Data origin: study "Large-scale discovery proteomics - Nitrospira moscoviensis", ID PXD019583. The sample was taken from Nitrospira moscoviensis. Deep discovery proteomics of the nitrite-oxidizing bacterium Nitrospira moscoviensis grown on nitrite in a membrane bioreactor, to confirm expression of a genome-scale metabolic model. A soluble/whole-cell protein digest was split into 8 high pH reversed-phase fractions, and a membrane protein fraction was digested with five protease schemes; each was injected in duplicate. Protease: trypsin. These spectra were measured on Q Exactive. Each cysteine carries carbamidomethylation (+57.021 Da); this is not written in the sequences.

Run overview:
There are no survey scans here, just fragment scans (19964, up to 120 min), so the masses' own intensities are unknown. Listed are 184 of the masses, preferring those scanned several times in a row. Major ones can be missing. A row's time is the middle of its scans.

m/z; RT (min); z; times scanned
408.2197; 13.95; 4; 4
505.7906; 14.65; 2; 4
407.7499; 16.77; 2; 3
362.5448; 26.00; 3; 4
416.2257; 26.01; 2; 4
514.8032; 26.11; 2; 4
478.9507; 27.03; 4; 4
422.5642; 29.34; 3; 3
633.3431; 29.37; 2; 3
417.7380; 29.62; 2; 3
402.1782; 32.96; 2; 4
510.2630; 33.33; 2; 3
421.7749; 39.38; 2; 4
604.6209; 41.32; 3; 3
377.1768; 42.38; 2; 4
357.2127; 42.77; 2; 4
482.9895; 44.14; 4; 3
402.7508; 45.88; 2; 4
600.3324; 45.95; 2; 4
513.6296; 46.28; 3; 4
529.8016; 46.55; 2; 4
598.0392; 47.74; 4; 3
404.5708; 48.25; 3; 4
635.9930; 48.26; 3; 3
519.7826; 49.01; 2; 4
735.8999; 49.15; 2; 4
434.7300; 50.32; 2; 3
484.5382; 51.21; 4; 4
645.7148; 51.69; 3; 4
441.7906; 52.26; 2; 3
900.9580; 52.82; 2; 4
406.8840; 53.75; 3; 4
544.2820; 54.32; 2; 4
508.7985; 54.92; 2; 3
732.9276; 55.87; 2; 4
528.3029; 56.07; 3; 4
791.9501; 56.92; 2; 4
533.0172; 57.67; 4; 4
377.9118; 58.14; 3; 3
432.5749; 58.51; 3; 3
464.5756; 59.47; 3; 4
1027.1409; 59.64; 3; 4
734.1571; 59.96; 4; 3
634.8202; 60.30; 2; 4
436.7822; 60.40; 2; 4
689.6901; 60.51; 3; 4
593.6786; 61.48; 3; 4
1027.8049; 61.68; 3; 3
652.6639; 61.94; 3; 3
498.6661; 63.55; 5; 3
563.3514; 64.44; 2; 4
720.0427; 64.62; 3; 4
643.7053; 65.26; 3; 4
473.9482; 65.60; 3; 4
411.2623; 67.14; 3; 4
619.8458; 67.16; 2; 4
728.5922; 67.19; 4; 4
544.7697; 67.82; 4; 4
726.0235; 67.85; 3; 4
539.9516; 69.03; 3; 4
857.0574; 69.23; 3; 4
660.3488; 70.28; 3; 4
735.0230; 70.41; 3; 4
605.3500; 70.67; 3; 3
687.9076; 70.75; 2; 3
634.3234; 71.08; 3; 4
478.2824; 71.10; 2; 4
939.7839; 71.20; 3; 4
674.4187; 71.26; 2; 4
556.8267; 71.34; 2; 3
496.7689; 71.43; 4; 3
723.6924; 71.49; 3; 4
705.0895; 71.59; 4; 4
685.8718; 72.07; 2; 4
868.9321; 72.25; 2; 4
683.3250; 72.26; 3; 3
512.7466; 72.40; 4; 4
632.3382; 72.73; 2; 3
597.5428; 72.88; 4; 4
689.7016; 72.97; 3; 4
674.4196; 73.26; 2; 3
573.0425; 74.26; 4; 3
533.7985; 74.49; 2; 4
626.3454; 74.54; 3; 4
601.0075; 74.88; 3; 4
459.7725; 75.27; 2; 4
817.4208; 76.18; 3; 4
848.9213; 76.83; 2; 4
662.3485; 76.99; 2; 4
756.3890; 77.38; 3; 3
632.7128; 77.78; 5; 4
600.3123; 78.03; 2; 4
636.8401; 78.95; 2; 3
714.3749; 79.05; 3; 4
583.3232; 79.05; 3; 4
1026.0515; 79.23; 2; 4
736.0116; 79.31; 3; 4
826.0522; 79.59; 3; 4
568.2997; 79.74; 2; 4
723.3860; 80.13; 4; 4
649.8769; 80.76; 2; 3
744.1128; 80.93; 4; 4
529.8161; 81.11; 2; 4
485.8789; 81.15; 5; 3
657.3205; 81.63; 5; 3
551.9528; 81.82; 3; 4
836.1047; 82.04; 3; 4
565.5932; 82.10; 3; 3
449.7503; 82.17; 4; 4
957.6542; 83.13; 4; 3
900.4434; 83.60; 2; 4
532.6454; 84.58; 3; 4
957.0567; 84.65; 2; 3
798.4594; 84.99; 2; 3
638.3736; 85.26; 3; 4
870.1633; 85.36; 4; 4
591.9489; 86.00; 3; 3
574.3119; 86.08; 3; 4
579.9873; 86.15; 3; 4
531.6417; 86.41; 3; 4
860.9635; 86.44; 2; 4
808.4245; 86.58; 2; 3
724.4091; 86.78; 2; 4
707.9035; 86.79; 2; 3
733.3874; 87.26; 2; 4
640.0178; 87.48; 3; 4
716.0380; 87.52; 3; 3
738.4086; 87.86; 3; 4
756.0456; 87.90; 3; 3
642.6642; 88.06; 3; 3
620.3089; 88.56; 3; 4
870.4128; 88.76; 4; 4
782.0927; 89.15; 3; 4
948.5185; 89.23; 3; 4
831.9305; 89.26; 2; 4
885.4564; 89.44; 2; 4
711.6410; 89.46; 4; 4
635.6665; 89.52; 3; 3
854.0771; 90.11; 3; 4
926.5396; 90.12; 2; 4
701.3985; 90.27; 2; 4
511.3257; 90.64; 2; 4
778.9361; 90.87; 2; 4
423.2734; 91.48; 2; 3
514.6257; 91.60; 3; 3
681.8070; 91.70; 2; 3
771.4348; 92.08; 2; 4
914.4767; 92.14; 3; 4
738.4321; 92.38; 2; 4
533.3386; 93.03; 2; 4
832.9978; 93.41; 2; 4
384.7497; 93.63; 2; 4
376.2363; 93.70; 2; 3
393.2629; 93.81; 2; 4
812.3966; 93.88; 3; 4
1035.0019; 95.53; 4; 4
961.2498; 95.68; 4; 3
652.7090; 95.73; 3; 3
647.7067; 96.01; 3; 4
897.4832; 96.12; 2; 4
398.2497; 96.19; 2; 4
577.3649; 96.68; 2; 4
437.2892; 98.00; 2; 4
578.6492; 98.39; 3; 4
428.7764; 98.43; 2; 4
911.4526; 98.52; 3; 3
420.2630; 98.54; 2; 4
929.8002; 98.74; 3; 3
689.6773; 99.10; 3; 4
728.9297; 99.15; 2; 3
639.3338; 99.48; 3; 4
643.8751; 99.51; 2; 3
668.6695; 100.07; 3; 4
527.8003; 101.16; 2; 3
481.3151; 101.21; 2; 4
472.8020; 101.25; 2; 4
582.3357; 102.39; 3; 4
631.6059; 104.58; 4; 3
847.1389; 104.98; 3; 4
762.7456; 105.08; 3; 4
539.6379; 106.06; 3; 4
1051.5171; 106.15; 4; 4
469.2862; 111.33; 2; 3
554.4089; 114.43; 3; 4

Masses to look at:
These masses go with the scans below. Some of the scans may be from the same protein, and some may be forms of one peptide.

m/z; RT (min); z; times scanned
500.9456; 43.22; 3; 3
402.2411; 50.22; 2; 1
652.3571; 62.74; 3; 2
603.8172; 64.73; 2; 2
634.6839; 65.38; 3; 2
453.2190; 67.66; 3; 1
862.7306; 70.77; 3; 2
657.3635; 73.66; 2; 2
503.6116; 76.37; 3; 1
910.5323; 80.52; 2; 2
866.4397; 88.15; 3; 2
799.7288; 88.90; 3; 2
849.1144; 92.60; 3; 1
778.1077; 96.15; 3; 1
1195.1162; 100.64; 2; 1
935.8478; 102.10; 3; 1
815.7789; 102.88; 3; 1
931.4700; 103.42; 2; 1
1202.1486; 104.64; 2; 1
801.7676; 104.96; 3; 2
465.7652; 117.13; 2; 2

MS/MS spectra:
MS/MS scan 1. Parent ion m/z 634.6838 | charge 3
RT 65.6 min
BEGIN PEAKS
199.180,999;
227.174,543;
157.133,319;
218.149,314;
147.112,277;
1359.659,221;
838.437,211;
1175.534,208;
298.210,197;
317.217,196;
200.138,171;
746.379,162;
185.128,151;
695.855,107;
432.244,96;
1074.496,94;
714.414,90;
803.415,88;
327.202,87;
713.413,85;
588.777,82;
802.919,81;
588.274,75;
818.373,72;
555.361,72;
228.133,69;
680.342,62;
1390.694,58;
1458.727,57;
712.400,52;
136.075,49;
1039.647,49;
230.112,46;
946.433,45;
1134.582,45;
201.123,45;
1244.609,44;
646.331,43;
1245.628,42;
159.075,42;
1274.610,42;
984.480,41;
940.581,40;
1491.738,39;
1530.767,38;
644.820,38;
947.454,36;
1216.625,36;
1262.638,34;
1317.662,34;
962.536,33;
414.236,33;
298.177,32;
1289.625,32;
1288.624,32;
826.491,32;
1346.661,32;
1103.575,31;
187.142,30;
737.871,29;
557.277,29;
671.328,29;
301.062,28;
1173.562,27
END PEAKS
Annotation:
147.112  y1
157.133  int. IA-CO
159.075  int. TG
185.128  int. IA
199.180  a2
200.138  y2-H2O
201.123  y2-NH3
218.149  y2
227.174  b2
230.112  int. TGA
298.210  b3
317.217  y3
414.236  y4-H2O
432.244  y4
695.855  y13(2+)
737.871  y14-NH3(2+)
746.379  y14(2+)
802.919  y15(2+)
803.415  y15(2+) isotope
838.437  y16(2+)
962.536  y8
1134.582  y10
1245.628  y11-NH3
1262.638  y11
1390.694  y13
1491.738  y14
Interpretation: IIAITGAQGDRNFLDVAK
Match confidence: 99%
Source protein: Response regulator, CheY like (NITMOv2_2436, A0A0K2GDA1)

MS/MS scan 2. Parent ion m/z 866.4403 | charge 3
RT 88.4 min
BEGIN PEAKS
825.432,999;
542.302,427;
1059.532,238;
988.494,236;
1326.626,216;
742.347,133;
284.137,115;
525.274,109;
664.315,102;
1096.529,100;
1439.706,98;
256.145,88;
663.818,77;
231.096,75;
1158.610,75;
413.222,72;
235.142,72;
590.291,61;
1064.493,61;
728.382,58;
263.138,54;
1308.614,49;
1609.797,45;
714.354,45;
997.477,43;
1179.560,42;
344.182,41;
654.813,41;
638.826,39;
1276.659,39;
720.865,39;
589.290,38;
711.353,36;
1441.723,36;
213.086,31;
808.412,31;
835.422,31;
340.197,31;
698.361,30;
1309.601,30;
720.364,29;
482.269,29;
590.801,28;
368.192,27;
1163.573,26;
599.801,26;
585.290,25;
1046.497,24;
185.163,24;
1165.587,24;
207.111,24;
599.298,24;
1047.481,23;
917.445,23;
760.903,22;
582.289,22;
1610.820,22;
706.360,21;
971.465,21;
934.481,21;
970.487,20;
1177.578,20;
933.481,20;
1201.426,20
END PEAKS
Annotation:
213.086  int. TE-H2O
231.096  int. TE
235.142  a2
256.145  int. PW-CO
263.138  b2
284.137  int. PW
344.182  int. TEL
368.192  int. PGNV
413.222  y7(2+)
525.274  y5-NH3
542.302  y5
590.291  b11-H2O(2+)
599.298  b11(2+)
599.801  b11(2+) isotope
654.813  b12-H2O(2+)
663.818  b12(2+)
664.315  b12(2+) isotope
711.353  y6-NH3
714.354  a6
720.364  b13(2+)
720.865  b13(2+) isotope
728.382  y6
742.347  b6
808.412  y7-NH3
825.432  y7
971.465  y8-NH3
988.494  y8
997.477  b9
1059.532  y9
1096.529  b10
1158.610  y10
1179.560  b11-H2O
1308.614  b12-H2O
1309.601  b12-NH3
1326.626  b12
1439.706  b13
1609.797  b15
Interpretation: YVDNLHPSAVTELVAYPWPGNVR
Match confidence: 99%
Source protein: Sigma54 dependent transcriptional regulator (NITMOv2_4539, A0A0K2GIZ2)

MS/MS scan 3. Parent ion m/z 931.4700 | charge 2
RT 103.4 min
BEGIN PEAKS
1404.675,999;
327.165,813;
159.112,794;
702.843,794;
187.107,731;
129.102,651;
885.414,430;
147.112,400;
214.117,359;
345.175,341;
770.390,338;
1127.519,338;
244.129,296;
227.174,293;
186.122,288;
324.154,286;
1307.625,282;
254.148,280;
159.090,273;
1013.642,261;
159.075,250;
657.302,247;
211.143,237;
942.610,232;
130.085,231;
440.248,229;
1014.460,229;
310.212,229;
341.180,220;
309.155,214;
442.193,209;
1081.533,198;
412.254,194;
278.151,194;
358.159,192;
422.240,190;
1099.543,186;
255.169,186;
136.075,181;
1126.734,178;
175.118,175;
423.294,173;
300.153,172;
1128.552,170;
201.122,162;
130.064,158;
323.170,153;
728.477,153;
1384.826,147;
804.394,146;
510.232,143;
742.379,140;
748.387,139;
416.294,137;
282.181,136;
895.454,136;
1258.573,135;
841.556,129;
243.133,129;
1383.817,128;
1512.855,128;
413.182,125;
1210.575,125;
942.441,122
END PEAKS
Annotation:
129.102  y1-H2O
130.085  y1-NH3
147.112  y1
159.075  int. GT
159.090  immonium W
159.112  a2
187.107  b2
211.143  int. LP
243.133  int. EL
244.129  b3
278.151  y2
324.154  int. PPE
327.165  b4-H2O
345.175  b4
358.159  int. IDE
413.182  int. PEW
440.248  b5-H2O
510.232  int. PPEW
657.302  int. PPEWF
702.843  y11(2+)
748.387  y6
895.454  y7
1081.533  y8
1210.575  y9
1307.625  y10
1404.675  y11
Interpretation: SVGTLPPEWFIDELMK
Match confidence: 99%
Source protein: Uncharacterized protein (NITMOv2_3123, A0A0K2GFZ0)

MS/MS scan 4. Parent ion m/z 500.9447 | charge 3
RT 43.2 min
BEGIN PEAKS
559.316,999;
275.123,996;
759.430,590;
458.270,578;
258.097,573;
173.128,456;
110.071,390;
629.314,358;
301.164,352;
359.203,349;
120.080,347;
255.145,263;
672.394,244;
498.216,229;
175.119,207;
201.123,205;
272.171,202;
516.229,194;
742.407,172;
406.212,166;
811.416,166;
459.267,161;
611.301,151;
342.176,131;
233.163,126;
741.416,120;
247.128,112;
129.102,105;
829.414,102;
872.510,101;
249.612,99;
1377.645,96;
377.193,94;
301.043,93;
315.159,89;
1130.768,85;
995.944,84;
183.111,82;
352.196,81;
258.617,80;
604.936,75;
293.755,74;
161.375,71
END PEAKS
Annotation:
110.071  immonium H
173.128  int. SI-CO
175.119  y1
183.111  int. SI-H2O
201.123  int. SI
247.128  a2
249.612  b5-H2O(2+)
255.145  y2-NH3
258.617  b5(2+)
272.171  y2
275.123  b2
315.159  b6(2+)
342.176  y3-NH3
359.203  y3
406.212  b8-H2O(2+)
458.270  y4
498.216  b5-H2O
516.229  b5
559.316  y5
611.301  b6-H2O
629.314  b6
672.394  y6
741.416  y7-H2O
742.407  b7
759.430  y7
811.416  b8-H2O
829.414  b8
872.510  y8
Interpretation: HHPGSILSLTVSPR
Match confidence: 99%
Source protein: Putative 23S rRNA methyltransferase RlmB (NITMOv2_3165, A0A0K2GFD9)

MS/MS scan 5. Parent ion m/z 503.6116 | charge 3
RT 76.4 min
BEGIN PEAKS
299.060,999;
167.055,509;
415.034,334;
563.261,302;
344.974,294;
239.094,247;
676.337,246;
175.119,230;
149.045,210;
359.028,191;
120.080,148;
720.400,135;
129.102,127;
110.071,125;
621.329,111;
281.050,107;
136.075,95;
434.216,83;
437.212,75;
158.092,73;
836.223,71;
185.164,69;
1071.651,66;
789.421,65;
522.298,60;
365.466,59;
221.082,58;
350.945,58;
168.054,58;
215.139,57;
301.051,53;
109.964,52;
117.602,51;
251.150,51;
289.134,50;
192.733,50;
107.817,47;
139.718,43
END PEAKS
Annotation:
110.071  immonium H
158.092  y1-NH3
175.119  y1
289.134  y2-NH3
434.216  y3
437.212  b4
563.261  y4
621.329  b6
676.337  y5
720.400  b7
789.421  y6
Interpretation: GELHLAVLIEQMR
Match confidence: 99%
Source protein: Large ribosomal subunit assembly factor BipA (bipA, A0A0K2GJ89)

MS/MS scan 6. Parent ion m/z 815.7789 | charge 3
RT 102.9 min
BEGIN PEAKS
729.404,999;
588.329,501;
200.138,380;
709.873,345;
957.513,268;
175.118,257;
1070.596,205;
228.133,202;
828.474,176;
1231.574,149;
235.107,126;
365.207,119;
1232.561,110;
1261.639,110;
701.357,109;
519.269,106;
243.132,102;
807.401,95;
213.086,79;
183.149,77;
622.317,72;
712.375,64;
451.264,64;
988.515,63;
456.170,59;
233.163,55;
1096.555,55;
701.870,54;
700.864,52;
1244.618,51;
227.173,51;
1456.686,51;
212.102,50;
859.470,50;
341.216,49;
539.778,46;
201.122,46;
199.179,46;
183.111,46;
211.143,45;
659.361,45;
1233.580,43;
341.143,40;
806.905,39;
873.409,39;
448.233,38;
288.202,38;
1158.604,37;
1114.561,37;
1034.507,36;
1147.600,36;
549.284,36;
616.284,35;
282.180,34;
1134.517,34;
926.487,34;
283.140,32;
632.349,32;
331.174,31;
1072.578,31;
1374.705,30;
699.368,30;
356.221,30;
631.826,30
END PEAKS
Annotation: nothing assigned
Interpretation: no peptide assigned

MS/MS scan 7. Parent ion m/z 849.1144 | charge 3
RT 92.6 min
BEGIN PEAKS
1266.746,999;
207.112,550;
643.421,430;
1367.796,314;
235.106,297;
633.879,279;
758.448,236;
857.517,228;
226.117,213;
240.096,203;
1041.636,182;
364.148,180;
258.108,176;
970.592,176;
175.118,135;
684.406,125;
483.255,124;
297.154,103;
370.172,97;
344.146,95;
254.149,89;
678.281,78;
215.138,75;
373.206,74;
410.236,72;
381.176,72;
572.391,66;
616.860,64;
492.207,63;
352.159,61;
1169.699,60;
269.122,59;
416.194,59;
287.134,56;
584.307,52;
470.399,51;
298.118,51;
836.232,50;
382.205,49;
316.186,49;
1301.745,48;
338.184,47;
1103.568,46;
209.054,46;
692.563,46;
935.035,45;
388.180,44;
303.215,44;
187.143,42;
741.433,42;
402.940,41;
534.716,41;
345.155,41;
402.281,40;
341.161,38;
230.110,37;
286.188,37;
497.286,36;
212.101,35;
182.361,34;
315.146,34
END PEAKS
Annotation:
175.118  y1
187.143  int. TI-CO
207.112  a2
212.101  int. TGA-H2O
215.138  int. TI
226.117  int. PQ
230.110  int. TGA
235.106  b2
240.096  int. EQ-H2O
258.108  int. EQ
286.188  y2-NH3
287.134  int. TGAG
297.154  int. PQA
303.215  y2
315.146  int. QW
316.186  int. TIT
345.155  int. WTG
364.148  b3
373.206  int. GTIT
402.281  y3
410.236  int. PQAL
416.194  int. QWT
492.207  b4
572.391  y5
633.879  y12(2+)
643.421  y6
678.281  b5
684.406  y13(2+)
758.448  y7
857.517  y8
970.592  y9
1041.636  y10
1169.699  y11
1266.746  y12
1367.796  y13
Interpretation: SFEQWTGAGTITPQALVDAGLVKR
Match confidence: 99%
Source protein: Large ribosomal subunit protein uL15 (rplO, A0A0K2G9M5)

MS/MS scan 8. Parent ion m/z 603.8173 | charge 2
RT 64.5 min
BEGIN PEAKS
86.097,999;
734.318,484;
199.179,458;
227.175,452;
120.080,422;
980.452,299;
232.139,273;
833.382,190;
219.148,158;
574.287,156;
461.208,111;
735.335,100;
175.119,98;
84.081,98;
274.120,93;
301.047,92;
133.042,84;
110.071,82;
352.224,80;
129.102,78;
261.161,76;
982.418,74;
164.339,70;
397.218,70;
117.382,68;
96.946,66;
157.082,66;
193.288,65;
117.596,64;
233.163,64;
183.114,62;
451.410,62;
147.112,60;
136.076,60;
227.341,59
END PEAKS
Annotation:
86.097  immonium L/I
120.080  immonium F
133.042  immonium C(cam)
175.119  y1
199.179  a2
227.175  b2
232.139  y2
274.120  int. CL
461.208  y4
574.287  y5
734.318  y6
833.382  y7
980.452  y8
Interpretation: ILFVCLNDGR
Match confidence: 99%
Source protein: Putative Transposon Tn7 transposition protein TnsB (NITMOv2_0119, A0A0K2GJK8)

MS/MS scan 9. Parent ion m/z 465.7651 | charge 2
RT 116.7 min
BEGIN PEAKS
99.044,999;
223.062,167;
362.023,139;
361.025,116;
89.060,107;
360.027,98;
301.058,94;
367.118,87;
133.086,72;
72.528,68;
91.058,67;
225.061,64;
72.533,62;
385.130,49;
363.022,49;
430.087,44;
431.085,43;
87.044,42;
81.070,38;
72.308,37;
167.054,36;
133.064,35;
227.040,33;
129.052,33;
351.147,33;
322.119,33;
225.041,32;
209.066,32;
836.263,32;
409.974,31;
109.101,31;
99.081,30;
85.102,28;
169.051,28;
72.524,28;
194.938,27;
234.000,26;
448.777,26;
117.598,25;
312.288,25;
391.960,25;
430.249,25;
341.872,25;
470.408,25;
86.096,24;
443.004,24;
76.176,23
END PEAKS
Annotation: nothing assigned
Interpretation: unassigned

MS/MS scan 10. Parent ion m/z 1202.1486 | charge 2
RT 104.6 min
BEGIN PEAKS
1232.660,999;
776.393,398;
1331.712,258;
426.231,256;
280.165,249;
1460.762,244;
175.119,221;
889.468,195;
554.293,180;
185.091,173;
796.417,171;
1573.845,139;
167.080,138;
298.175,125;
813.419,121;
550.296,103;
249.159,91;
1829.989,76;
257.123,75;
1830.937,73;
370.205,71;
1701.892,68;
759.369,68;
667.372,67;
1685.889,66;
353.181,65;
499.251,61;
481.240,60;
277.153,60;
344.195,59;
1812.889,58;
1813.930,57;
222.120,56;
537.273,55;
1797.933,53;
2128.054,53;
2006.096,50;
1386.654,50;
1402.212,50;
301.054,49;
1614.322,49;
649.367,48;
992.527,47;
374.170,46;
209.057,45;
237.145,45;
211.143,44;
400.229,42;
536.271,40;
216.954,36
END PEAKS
Annotation:
167.080  int. PS-H2O
175.119  y1
185.091  int. PS
211.143  int. LP
249.159  a2
257.123  int. QQ
277.153  b2
280.165  int. LPS-H2O
298.175  int. LPS
344.195  int. VPF
370.205  int. IQQ
374.170  int. PEF
426.231  int. PSIQ
499.251  int. QQLE
550.296  y4
554.293  int. PSIQQ
667.372  int. PSIQQL
759.369  y6-NH3
776.393  y6
813.419  b7-NH3
889.468  y7
1232.660  y10
1331.712  y11
1460.762  y12
1573.845  y13
1701.892  y14
1829.989  y15
Interpretation: YLPSIQQLEVPFVLPEFIDR
Match confidence: 99%
Source protein: Uncharacterized protein (NITMOv2_4865, A0A0K2GJV2)

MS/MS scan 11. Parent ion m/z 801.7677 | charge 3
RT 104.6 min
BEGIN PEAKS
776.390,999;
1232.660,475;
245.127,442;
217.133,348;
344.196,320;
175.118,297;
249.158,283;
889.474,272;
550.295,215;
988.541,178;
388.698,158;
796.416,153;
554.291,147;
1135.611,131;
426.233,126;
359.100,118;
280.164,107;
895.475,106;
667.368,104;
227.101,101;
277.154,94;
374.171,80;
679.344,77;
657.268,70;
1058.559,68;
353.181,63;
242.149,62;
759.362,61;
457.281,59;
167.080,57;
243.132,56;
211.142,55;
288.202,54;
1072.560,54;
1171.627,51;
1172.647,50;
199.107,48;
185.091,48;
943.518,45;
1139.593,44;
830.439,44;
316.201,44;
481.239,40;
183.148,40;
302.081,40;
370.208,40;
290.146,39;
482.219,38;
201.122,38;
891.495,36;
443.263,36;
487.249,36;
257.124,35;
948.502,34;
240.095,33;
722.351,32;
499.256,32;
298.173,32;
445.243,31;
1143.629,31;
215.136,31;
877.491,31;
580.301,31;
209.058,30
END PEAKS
The same neutral mass as scan 10, at another charge and at about the same time. Recurring here: that scan's b2, y1, y4, y6, y7 and y10.
Annotation:
167.080  int. PS-H2O
175.118  y1
183.148  int. LP-CO
185.091  int. PS
199.107  int. PE-CO
201.122  int. SI
211.142  int. LP
215.136  int. LE-CO
217.133  int. PF-CO
227.101  int. PE
242.149  int. IQ
243.132  int. LE
245.127  int. PF
249.158  a2
257.124  int. QQ
277.154  b2
280.164  int. LPS-H2O
290.146  y2
298.173  int. LPS
344.196  int. VPF
370.208  int. IQQ
374.171  int. PEF
388.698  y6(2+)
426.233  int. PSIQ
443.263  int. VPFV
445.243  y7(2+)
457.281  int. PFVL
550.295  y4
554.291  int. PSIQQ
679.344  y5
759.362  y6-NH3
776.390  y6
830.439  b7
889.474  y7
943.518  b8
988.541  y8
1072.560  b9
1135.611  y9
1143.629  a10
1171.627  b10
1232.660  y10
Interpretation: YLPSIQQLEVPFVLPEFIDR
Match confidence: 99%
Source protein: Uncharacterized protein (NITMOv2_4865, A0A0K2GJV2)

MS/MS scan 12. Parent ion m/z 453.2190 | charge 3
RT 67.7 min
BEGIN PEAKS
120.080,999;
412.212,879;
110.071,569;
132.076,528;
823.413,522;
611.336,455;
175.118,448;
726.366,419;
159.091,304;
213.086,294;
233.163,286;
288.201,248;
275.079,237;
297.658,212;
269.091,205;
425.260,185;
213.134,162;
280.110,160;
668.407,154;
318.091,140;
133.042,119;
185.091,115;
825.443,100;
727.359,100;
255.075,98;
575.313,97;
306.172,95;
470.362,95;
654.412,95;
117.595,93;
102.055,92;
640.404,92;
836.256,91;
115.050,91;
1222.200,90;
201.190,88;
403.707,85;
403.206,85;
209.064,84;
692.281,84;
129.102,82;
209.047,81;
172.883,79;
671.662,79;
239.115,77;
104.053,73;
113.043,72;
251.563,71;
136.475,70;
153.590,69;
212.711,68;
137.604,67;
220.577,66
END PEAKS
Annotation:
110.071  immonium H
120.080  immonium F
133.042  immonium C(cam)
159.091  immonium W
175.118  y1
185.091  int. PD-CO
213.086  int. PD
213.134  y3(2+)
275.079  b2
288.201  y2
297.658  y4-NH3(2+)
306.172  y4(2+)
403.206  y6-H2O(2+)
403.707  y6-H2O(2+) isotope
412.212  y6(2+)
425.260  y3
611.336  y4
726.366  y5
823.413  y6
Interpretation: NCFLPDWHLR
Match confidence: 99%
Source protein: Putative Transposon Tn7 transposition protein TnsB (NITMOv2_0119, A0A0K2GJK8)

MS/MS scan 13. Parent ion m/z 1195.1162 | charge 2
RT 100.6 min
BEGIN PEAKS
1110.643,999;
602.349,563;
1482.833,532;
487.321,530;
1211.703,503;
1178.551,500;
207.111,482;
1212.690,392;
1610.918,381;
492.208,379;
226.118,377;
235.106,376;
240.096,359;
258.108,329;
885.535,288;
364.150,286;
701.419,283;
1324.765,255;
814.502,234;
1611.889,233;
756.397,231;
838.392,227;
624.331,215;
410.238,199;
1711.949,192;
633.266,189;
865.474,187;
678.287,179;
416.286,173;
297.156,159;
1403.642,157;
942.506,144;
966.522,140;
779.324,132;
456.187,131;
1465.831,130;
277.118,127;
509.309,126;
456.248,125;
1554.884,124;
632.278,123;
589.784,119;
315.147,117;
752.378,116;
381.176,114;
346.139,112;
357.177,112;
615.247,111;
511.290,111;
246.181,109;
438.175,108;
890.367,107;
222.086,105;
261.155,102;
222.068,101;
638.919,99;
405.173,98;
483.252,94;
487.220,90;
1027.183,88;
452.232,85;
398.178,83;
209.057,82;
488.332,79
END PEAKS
Relative to scan 7, this peptide measures about 156.10 Da lighter. Shared peaks include scan 7's b2, b3, b4 and b5. Shifted by that mass: that scan's y3 to 246.181 (y2 here), y5 to 416.286 (y4 here), y6 to 487.321 (y5 here), y7 to 602.349 (y6 here), y8 to 701.419 (y7 here).
Annotation:
207.111  a2
226.118  int. PQ
235.106  b2
240.096  int. EQ-H2O
246.181  y2
258.108  int. EQ
277.118  int. FE
297.156  int. PQA
315.147  int. QW
346.139  b3-H2O
357.177  int. DAGL
364.150  b3
405.173  int. FEQ
410.238  int. PQAL
416.286  y4
487.321  y5
492.208  b4
509.309  int. PQALV
602.349  y6
624.331  int. PQALVD
678.287  b5
701.419  y7
779.324  b6
814.502  y8
885.535  y9
890.367  b8-NH3
1110.643  y11
1178.551  b11
1211.703  y12
1324.765  y13
1465.831  y15-NH3
1482.833  y15
1610.918  y17
1711.949  y18
Interpretation: SFEQWTGAGTITPQALVDAGLVK
Match confidence: 99%
Source protein: Large ribosomal subunit protein uL15 (rplO, A0A0K2G9M5)

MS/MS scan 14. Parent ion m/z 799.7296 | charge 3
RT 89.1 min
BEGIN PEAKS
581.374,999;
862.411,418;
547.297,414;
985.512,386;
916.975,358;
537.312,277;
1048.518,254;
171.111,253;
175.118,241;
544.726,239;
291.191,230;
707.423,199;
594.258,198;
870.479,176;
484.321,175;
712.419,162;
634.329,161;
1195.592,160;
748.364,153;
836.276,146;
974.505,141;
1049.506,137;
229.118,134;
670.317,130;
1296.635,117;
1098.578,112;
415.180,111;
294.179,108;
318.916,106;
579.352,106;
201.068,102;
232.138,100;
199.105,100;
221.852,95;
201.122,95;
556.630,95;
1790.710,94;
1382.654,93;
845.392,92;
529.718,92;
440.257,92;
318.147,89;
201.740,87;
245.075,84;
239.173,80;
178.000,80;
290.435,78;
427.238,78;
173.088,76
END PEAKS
Annotation:
171.111  b2
175.118  y1
232.138  y2
547.297  y5
634.329  y6
748.364  y7
845.392  y8-NH3
862.411  y8
1048.518  y10
1195.592  y11
1296.635  y12
Interpretation: VAIDEPTVQM(+15.99)TFSVNNSPFAGR via the M+1 peak
Match confidence: 90%
Source protein: Large ribosomal subunit assembly factor BipA (bipA, A0A0K2GJ89)

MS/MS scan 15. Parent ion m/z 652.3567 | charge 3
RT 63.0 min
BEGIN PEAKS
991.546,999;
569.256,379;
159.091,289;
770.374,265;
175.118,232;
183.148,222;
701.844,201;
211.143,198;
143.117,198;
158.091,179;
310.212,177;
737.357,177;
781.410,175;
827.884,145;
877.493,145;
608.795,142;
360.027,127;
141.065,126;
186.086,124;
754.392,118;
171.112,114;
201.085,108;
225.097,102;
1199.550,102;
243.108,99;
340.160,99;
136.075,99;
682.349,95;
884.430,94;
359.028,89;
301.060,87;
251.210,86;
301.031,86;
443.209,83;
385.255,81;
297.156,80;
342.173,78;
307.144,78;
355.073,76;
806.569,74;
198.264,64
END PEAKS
Annotation:
143.117  a2
158.091  y1-NH3
171.112  b2
175.118  y1
183.148  int. PL-CO
186.086  int. NA
211.143  int. PL
243.108  int. GNA
310.212  int. PIV
340.160  int. GANP
342.173  b4
569.256  y4
682.349  y5
737.357  b9-NH3
754.392  b9
781.410  y6
991.546  y8
Interpretation: AVGNAVGANPLPIVIPCHR
Match confidence: 90%
Source protein: Methylated-DNA--protein-cysteine methyltransferase (ogt, A0A0K2GK77)

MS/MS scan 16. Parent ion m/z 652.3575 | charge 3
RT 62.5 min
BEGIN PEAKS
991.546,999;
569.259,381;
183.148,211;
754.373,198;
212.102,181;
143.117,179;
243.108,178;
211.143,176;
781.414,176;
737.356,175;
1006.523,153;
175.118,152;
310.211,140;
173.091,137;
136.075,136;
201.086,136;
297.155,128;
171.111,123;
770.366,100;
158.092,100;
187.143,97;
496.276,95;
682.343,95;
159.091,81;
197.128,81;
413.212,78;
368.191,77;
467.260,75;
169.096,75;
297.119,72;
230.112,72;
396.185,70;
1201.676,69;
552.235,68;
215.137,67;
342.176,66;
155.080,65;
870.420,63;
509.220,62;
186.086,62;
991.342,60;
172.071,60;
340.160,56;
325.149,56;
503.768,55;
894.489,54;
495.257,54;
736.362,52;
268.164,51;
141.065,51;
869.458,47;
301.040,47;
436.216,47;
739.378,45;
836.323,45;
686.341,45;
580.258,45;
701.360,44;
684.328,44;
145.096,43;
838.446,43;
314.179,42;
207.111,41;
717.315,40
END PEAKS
Same precursor as scan 15 and at about the same time. The peaks in common include that scan's b2, b4, y1, y4, y5, y6 and y8.
Annotation:
143.117  a2
158.092  y1-NH3
171.111  b2
172.071  int. GN
175.118  y1
183.148  int. PL-CO
186.086  int. NA
211.143  int. PL
212.102  int. NP
243.108  int. GNA
310.211  int. PIV
314.179  a4
325.149  b4-NH3
340.160  int. GANP
342.176  b4
396.185  b5-NH3
413.212  b5
495.257  b6-NH3
496.276  y8(2+)
552.235  y4-NH3
569.259  y4
682.343  y5
736.362  b9-H2O
737.356  b9-NH3
754.373  b9
781.414  y6
894.489  y7
991.546  y8
1201.676  y10
Interpretation: AVGNAVGANPLPIVIPCHR
Match confidence: 99%
Source protein: Methylated-DNA--protein-cysteine methyltransferase (ogt, A0A0K2GK77)

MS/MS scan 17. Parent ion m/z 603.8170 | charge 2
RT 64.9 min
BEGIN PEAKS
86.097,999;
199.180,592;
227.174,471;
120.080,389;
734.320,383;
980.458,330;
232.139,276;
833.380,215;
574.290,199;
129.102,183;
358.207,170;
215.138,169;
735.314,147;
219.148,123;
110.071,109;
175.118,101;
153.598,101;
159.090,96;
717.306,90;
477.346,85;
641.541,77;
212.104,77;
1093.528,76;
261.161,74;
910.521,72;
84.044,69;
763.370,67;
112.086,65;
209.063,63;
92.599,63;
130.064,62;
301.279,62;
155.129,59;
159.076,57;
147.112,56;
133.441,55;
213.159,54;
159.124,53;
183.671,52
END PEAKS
The same precursor as scan 8 and at about the same time. Recurring here: that scan's b2, y1, y2, y5, y6, y7 and y8.
Annotation:
86.097  immonium L/I
112.086  immonium R-NH3
120.080  immonium F
175.118  y1
199.180  a2
227.174  b2
232.139  y2
574.290  y5
734.320  y6
833.380  y7
980.458  y8
1093.528  y9
Interpretation: ILFVCLNDGR
Match confidence: 99%
Source protein: Putative Transposon Tn7 transposition protein TnsB (NITMOv2_0119, A0A0K2GJK8)

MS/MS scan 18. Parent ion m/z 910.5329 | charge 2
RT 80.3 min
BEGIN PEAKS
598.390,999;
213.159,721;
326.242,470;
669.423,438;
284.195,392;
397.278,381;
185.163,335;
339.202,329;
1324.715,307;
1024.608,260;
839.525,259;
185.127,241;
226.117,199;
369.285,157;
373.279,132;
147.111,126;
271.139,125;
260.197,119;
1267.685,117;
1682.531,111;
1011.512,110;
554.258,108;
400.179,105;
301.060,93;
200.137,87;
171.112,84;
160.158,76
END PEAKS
Annotation:
147.111  y1
171.112  int. AV
185.127  int. LA
185.163  a2
213.159  b2
226.117  int. PQ
260.197  y2
271.139  int. VGN
284.195  int. VLA
326.242  b3
339.202  int. PQL
369.285  a4
373.279  y3
397.278  b4
400.179  int. VGNE
598.390  y5
669.423  y6
839.525  y8
1024.608  y10
1267.685  y12
1324.715  y13
Interpretation: LVLAVGNEGQGLAPQLLK
Match confidence: 99%
Source protein: Putative 23S rRNA methyltransferase RlmB (NITMOv2_3165, A0A0K2GFD9)

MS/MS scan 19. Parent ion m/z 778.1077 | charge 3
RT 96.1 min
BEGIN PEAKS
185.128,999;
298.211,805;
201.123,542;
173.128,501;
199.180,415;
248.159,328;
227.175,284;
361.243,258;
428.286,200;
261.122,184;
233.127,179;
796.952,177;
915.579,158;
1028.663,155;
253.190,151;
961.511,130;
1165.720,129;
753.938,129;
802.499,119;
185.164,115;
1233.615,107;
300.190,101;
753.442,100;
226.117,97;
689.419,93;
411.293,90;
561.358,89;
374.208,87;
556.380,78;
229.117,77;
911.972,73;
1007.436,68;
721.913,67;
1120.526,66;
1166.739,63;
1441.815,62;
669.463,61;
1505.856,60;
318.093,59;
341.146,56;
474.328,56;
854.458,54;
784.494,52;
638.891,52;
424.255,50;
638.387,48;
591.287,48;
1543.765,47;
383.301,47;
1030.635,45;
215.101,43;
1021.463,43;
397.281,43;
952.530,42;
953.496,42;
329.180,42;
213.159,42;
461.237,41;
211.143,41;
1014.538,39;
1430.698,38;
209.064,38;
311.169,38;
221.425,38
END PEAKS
Annotation:
173.128  int. SI-CO
185.128  b2
185.164  int. IV-CO
199.180  int. IL-CO
201.123  int. SI
213.159  int. IV
215.101  int. VD
227.175  int. IL
248.159  y2
298.211  b3
311.169  int. LQS-H2O
318.093  int. DDS
329.180  int. LQS
341.146  int. PDQ
361.243  y3
383.301  a4
411.293  b4
474.328  y4
561.358  y5
591.287  int. PDQHL
638.387  y11-H2O(2+)
638.891  y11-NH3(2+)
689.419  y6
753.442  y13(2+)
753.938  y13(2+) isotope
784.494  y7-H2O
796.952  y14(2+)
802.499  y7
854.458  y15(2+)
911.972  y16(2+)
915.579  y8
961.511  y17(2+)
1028.663  y9
1165.720  y10
1505.856  y13
Interpretation: AILIVDDSPDQHLLLQSILTK
Match confidence: 99%
Source protein: Response regulator (NITMOv2_1124, A0A0K2G9E1)

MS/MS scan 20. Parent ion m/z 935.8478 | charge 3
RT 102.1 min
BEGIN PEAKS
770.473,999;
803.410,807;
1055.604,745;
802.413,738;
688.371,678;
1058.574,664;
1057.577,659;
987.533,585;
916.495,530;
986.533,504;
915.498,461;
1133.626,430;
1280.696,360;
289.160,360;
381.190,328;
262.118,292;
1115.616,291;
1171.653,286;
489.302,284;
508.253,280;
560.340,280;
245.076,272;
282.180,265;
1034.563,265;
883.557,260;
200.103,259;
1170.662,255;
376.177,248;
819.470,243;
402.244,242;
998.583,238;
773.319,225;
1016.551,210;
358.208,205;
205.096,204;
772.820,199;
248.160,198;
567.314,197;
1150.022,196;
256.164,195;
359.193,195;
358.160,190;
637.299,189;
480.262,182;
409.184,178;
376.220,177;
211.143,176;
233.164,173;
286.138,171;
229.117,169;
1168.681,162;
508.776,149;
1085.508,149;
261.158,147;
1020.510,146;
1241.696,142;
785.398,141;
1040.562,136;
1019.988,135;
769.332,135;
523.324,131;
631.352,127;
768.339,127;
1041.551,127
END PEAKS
Annotation:
248.160  y2
282.180  int. PLA
286.138  int. IGD
358.160  int. LDE
358.208  y3-H2O
359.193  y3-NH3
376.220  y3
489.302  y4
508.776  b11-H2O(2+)
523.324  int. PLALQ
560.340  y5
567.314  b12(2+)
770.473  y7
819.470  b8
883.557  y8
915.498  b10-H2O
916.495  b10-H2O isotope
998.583  y9
1016.551  b11-H2O
1034.563  b11
1055.604  y10
1115.616  b12-H2O
1133.626  b12
1168.681  y11
1280.696  b13
Interpretation: LGLIEHGVGGTVFLDEIGDLPLALQTK
Match confidence: 99%
Source protein: Sigma54 dependent transcriptional regulator (NITMOv2_4539, A0A0K2GIZ2)
Probably co-isolated: GFGFVEMSSDSEAQAAITALNGAEMGGR (3+), giving b2 205.096, b3 262.118, y3 289.160, b4 409.184, b5 508.253, b6 637.299, b7 768.339

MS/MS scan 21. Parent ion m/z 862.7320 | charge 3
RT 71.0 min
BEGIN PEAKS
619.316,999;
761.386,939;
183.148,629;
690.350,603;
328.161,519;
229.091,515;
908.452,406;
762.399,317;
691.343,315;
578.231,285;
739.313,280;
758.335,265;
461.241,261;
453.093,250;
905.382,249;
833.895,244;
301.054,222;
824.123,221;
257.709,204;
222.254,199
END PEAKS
Annotation: nothing assigned
Interpretation: none found

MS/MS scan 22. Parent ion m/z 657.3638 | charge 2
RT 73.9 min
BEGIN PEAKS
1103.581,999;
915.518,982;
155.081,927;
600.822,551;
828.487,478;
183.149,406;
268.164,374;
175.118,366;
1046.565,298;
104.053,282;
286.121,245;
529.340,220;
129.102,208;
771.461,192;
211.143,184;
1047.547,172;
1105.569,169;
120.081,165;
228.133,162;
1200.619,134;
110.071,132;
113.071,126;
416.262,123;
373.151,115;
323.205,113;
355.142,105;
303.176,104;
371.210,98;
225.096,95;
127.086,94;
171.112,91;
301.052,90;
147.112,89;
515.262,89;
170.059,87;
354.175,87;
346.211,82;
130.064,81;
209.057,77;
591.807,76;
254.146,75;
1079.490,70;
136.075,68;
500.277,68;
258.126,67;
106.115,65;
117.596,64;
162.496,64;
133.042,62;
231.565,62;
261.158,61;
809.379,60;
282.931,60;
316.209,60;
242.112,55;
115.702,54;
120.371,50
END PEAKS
Annotation:
104.053  immonium M
127.086  int. PG-CO
155.081  int. PG
171.112  int. GI
175.118  y1
183.149  a2
211.143  b2
268.164  b3
286.121  int. PGM
303.176  y2
373.151  int. PGMS
416.262  y3
515.262  y9-NH3(2+)
529.340  y4
591.807  y11-H2O(2+)
600.822  y11(2+)
771.461  y6
828.487  y7
915.518  y8
1046.565  y9
1103.581  y10
1200.619  y11
Interpretation: LPGMSGIELLQR
Match confidence: 99%
Source protein: Sigma54 dependent transcriptional regulator (NITMOv2_4539, A0A0K2GIZ2)

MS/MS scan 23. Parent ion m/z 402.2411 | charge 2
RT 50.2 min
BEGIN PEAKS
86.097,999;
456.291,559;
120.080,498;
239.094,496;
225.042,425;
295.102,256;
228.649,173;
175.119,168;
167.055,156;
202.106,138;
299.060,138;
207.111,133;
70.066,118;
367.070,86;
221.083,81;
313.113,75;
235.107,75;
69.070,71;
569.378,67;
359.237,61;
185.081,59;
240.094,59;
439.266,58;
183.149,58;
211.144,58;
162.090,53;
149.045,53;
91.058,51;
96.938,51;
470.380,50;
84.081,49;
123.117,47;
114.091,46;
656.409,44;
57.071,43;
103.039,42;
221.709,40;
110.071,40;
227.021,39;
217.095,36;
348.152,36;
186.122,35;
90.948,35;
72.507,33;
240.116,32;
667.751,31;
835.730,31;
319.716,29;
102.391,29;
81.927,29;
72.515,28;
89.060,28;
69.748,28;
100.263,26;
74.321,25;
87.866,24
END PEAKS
Annotation:
70.066  immonium P
86.097  immonium L/I
120.080  immonium F
175.119  y1
183.149  int. IP-CO
207.111  a2
211.144  int. IP
217.095  b2-H2O
228.649  y4(2+)
235.107  b2
359.237  y3
439.266  y4-NH3
456.291  y4
569.378  y5
656.409  y6
Interpretation: FSIPLAR
Match confidence: 99%
Source protein: Putative 23S rRNA methyltransferase RlmB (NITMOv2_3165, A0A0K2GFD9)

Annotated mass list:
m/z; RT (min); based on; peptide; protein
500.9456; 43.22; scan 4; HHPGSILSLTVSPR; Putative 23S rRNA methyltransferase RlmB (A0A0K2GFD9)
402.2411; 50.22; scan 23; FSIPLAR; Putative 23S rRNA methyltransferase RlmB (A0A0K2GFD9)
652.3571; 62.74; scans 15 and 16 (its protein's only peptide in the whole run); AVGNAVGANPLPIVIPCHR; ogt (rests on one peptide)
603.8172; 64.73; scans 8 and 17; ILFVCLNDGR; Putative Transposon Tn7 transposition protein TnsB (A0A0K2GJK8)
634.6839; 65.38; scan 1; IIAITGAQGDRNFLDVAK; Response regulator, CheY like (A0A0K2GDA1)
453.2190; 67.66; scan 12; NCFLPDWHLR; Putative Transposon Tn7 transposition protein TnsB (A0A0K2GJK8)
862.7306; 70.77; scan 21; no label; -
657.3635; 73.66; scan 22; LPGMSGIELLQR; Sigma54 dependent transcriptional regulator (A0A0K2GIZ2)
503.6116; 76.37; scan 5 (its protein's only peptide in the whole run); GELHLAVLIEQMR; bipA (rests on one peptide)
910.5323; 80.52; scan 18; LVLAVGNEGQGLAPQLLK; Putative 23S rRNA methyltransferase RlmB (A0A0K2GFD9)
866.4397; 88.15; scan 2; YVDNLHPSAVTELVAYPWPGNVR; Sigma54 dependent transcriptional regulator (A0A0K2GIZ2)
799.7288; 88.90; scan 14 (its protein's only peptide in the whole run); VAIDEPTVQM(+15.99)TFSVNNSPFAGR via the M+1 peak; bipA (rests on one peptide)
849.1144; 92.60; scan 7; SFEQWTGAGTITPQALVDAGLVKR; rplO
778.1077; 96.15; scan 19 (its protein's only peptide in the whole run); AILIVDDSPDQHLLLQSILTK; Response regulator (A0A0K2G9E1) (rests on one peptide)
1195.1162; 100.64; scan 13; SFEQWTGAGTITPQALVDAGLVK; rplO
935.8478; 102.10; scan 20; LGLIEHGVGGTVFLDEIGDLPLALQTK; Sigma54 dependent transcriptional regulator (A0A0K2GIZ2)
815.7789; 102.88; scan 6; no label; -
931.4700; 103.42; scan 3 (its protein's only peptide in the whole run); SVGTLPPEWFIDELMK; Uncharacterized protein (A0A0K2GFZ0) (rests on one peptide)
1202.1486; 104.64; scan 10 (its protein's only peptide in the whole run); YLPSIQQLEVPFVLPEFIDR; Uncharacterized protein (A0A0K2GJV2) (rests on one peptide)
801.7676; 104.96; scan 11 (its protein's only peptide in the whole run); YLPSIQQLEVPFVLPEFIDR; Uncharacterized protein (A0A0K2GJV2) (rests on one peptide)
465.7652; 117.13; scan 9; no label; -

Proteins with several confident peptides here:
- Scans 2, 20 and 22: 3 peptides of Sigma54 dependent transcriptional regulator (NITMOv2_4539, A0A0K2GIZ2). These scans cover residues 69-80, 239-265 and 350-372 of its 472 residues.
- Scans 4, 18 and 23: 3 peptides of Putative 23S rRNA methyltransferase RlmB (NITMOv2_3165, A0A0K2GFD9). These scans cover residues 46-59, 214-231 and 237-243 of its 267 residues.
- Scans 5 and 14: 2 peptides of Large ribosomal subunit assembly factor BipA (bipA, A0A0K2GJ89). These scans cover residues 309-330 and 371-383 of its 618 residues.
- Scans 7 and 13: 2 peptides of Large ribosomal subunit protein uL15 (rplO, A0A0K2G9M5). These scans cover residues 81-104 of its 149 residues.
- Scans 8, 12 and 17: 2 peptides of Putative Transposon Tn7 transposition protein TnsB (NITMOv2_0119, A0A0K2GJK8). These scans cover residues 148-157 and 574-583 of its 729 residues.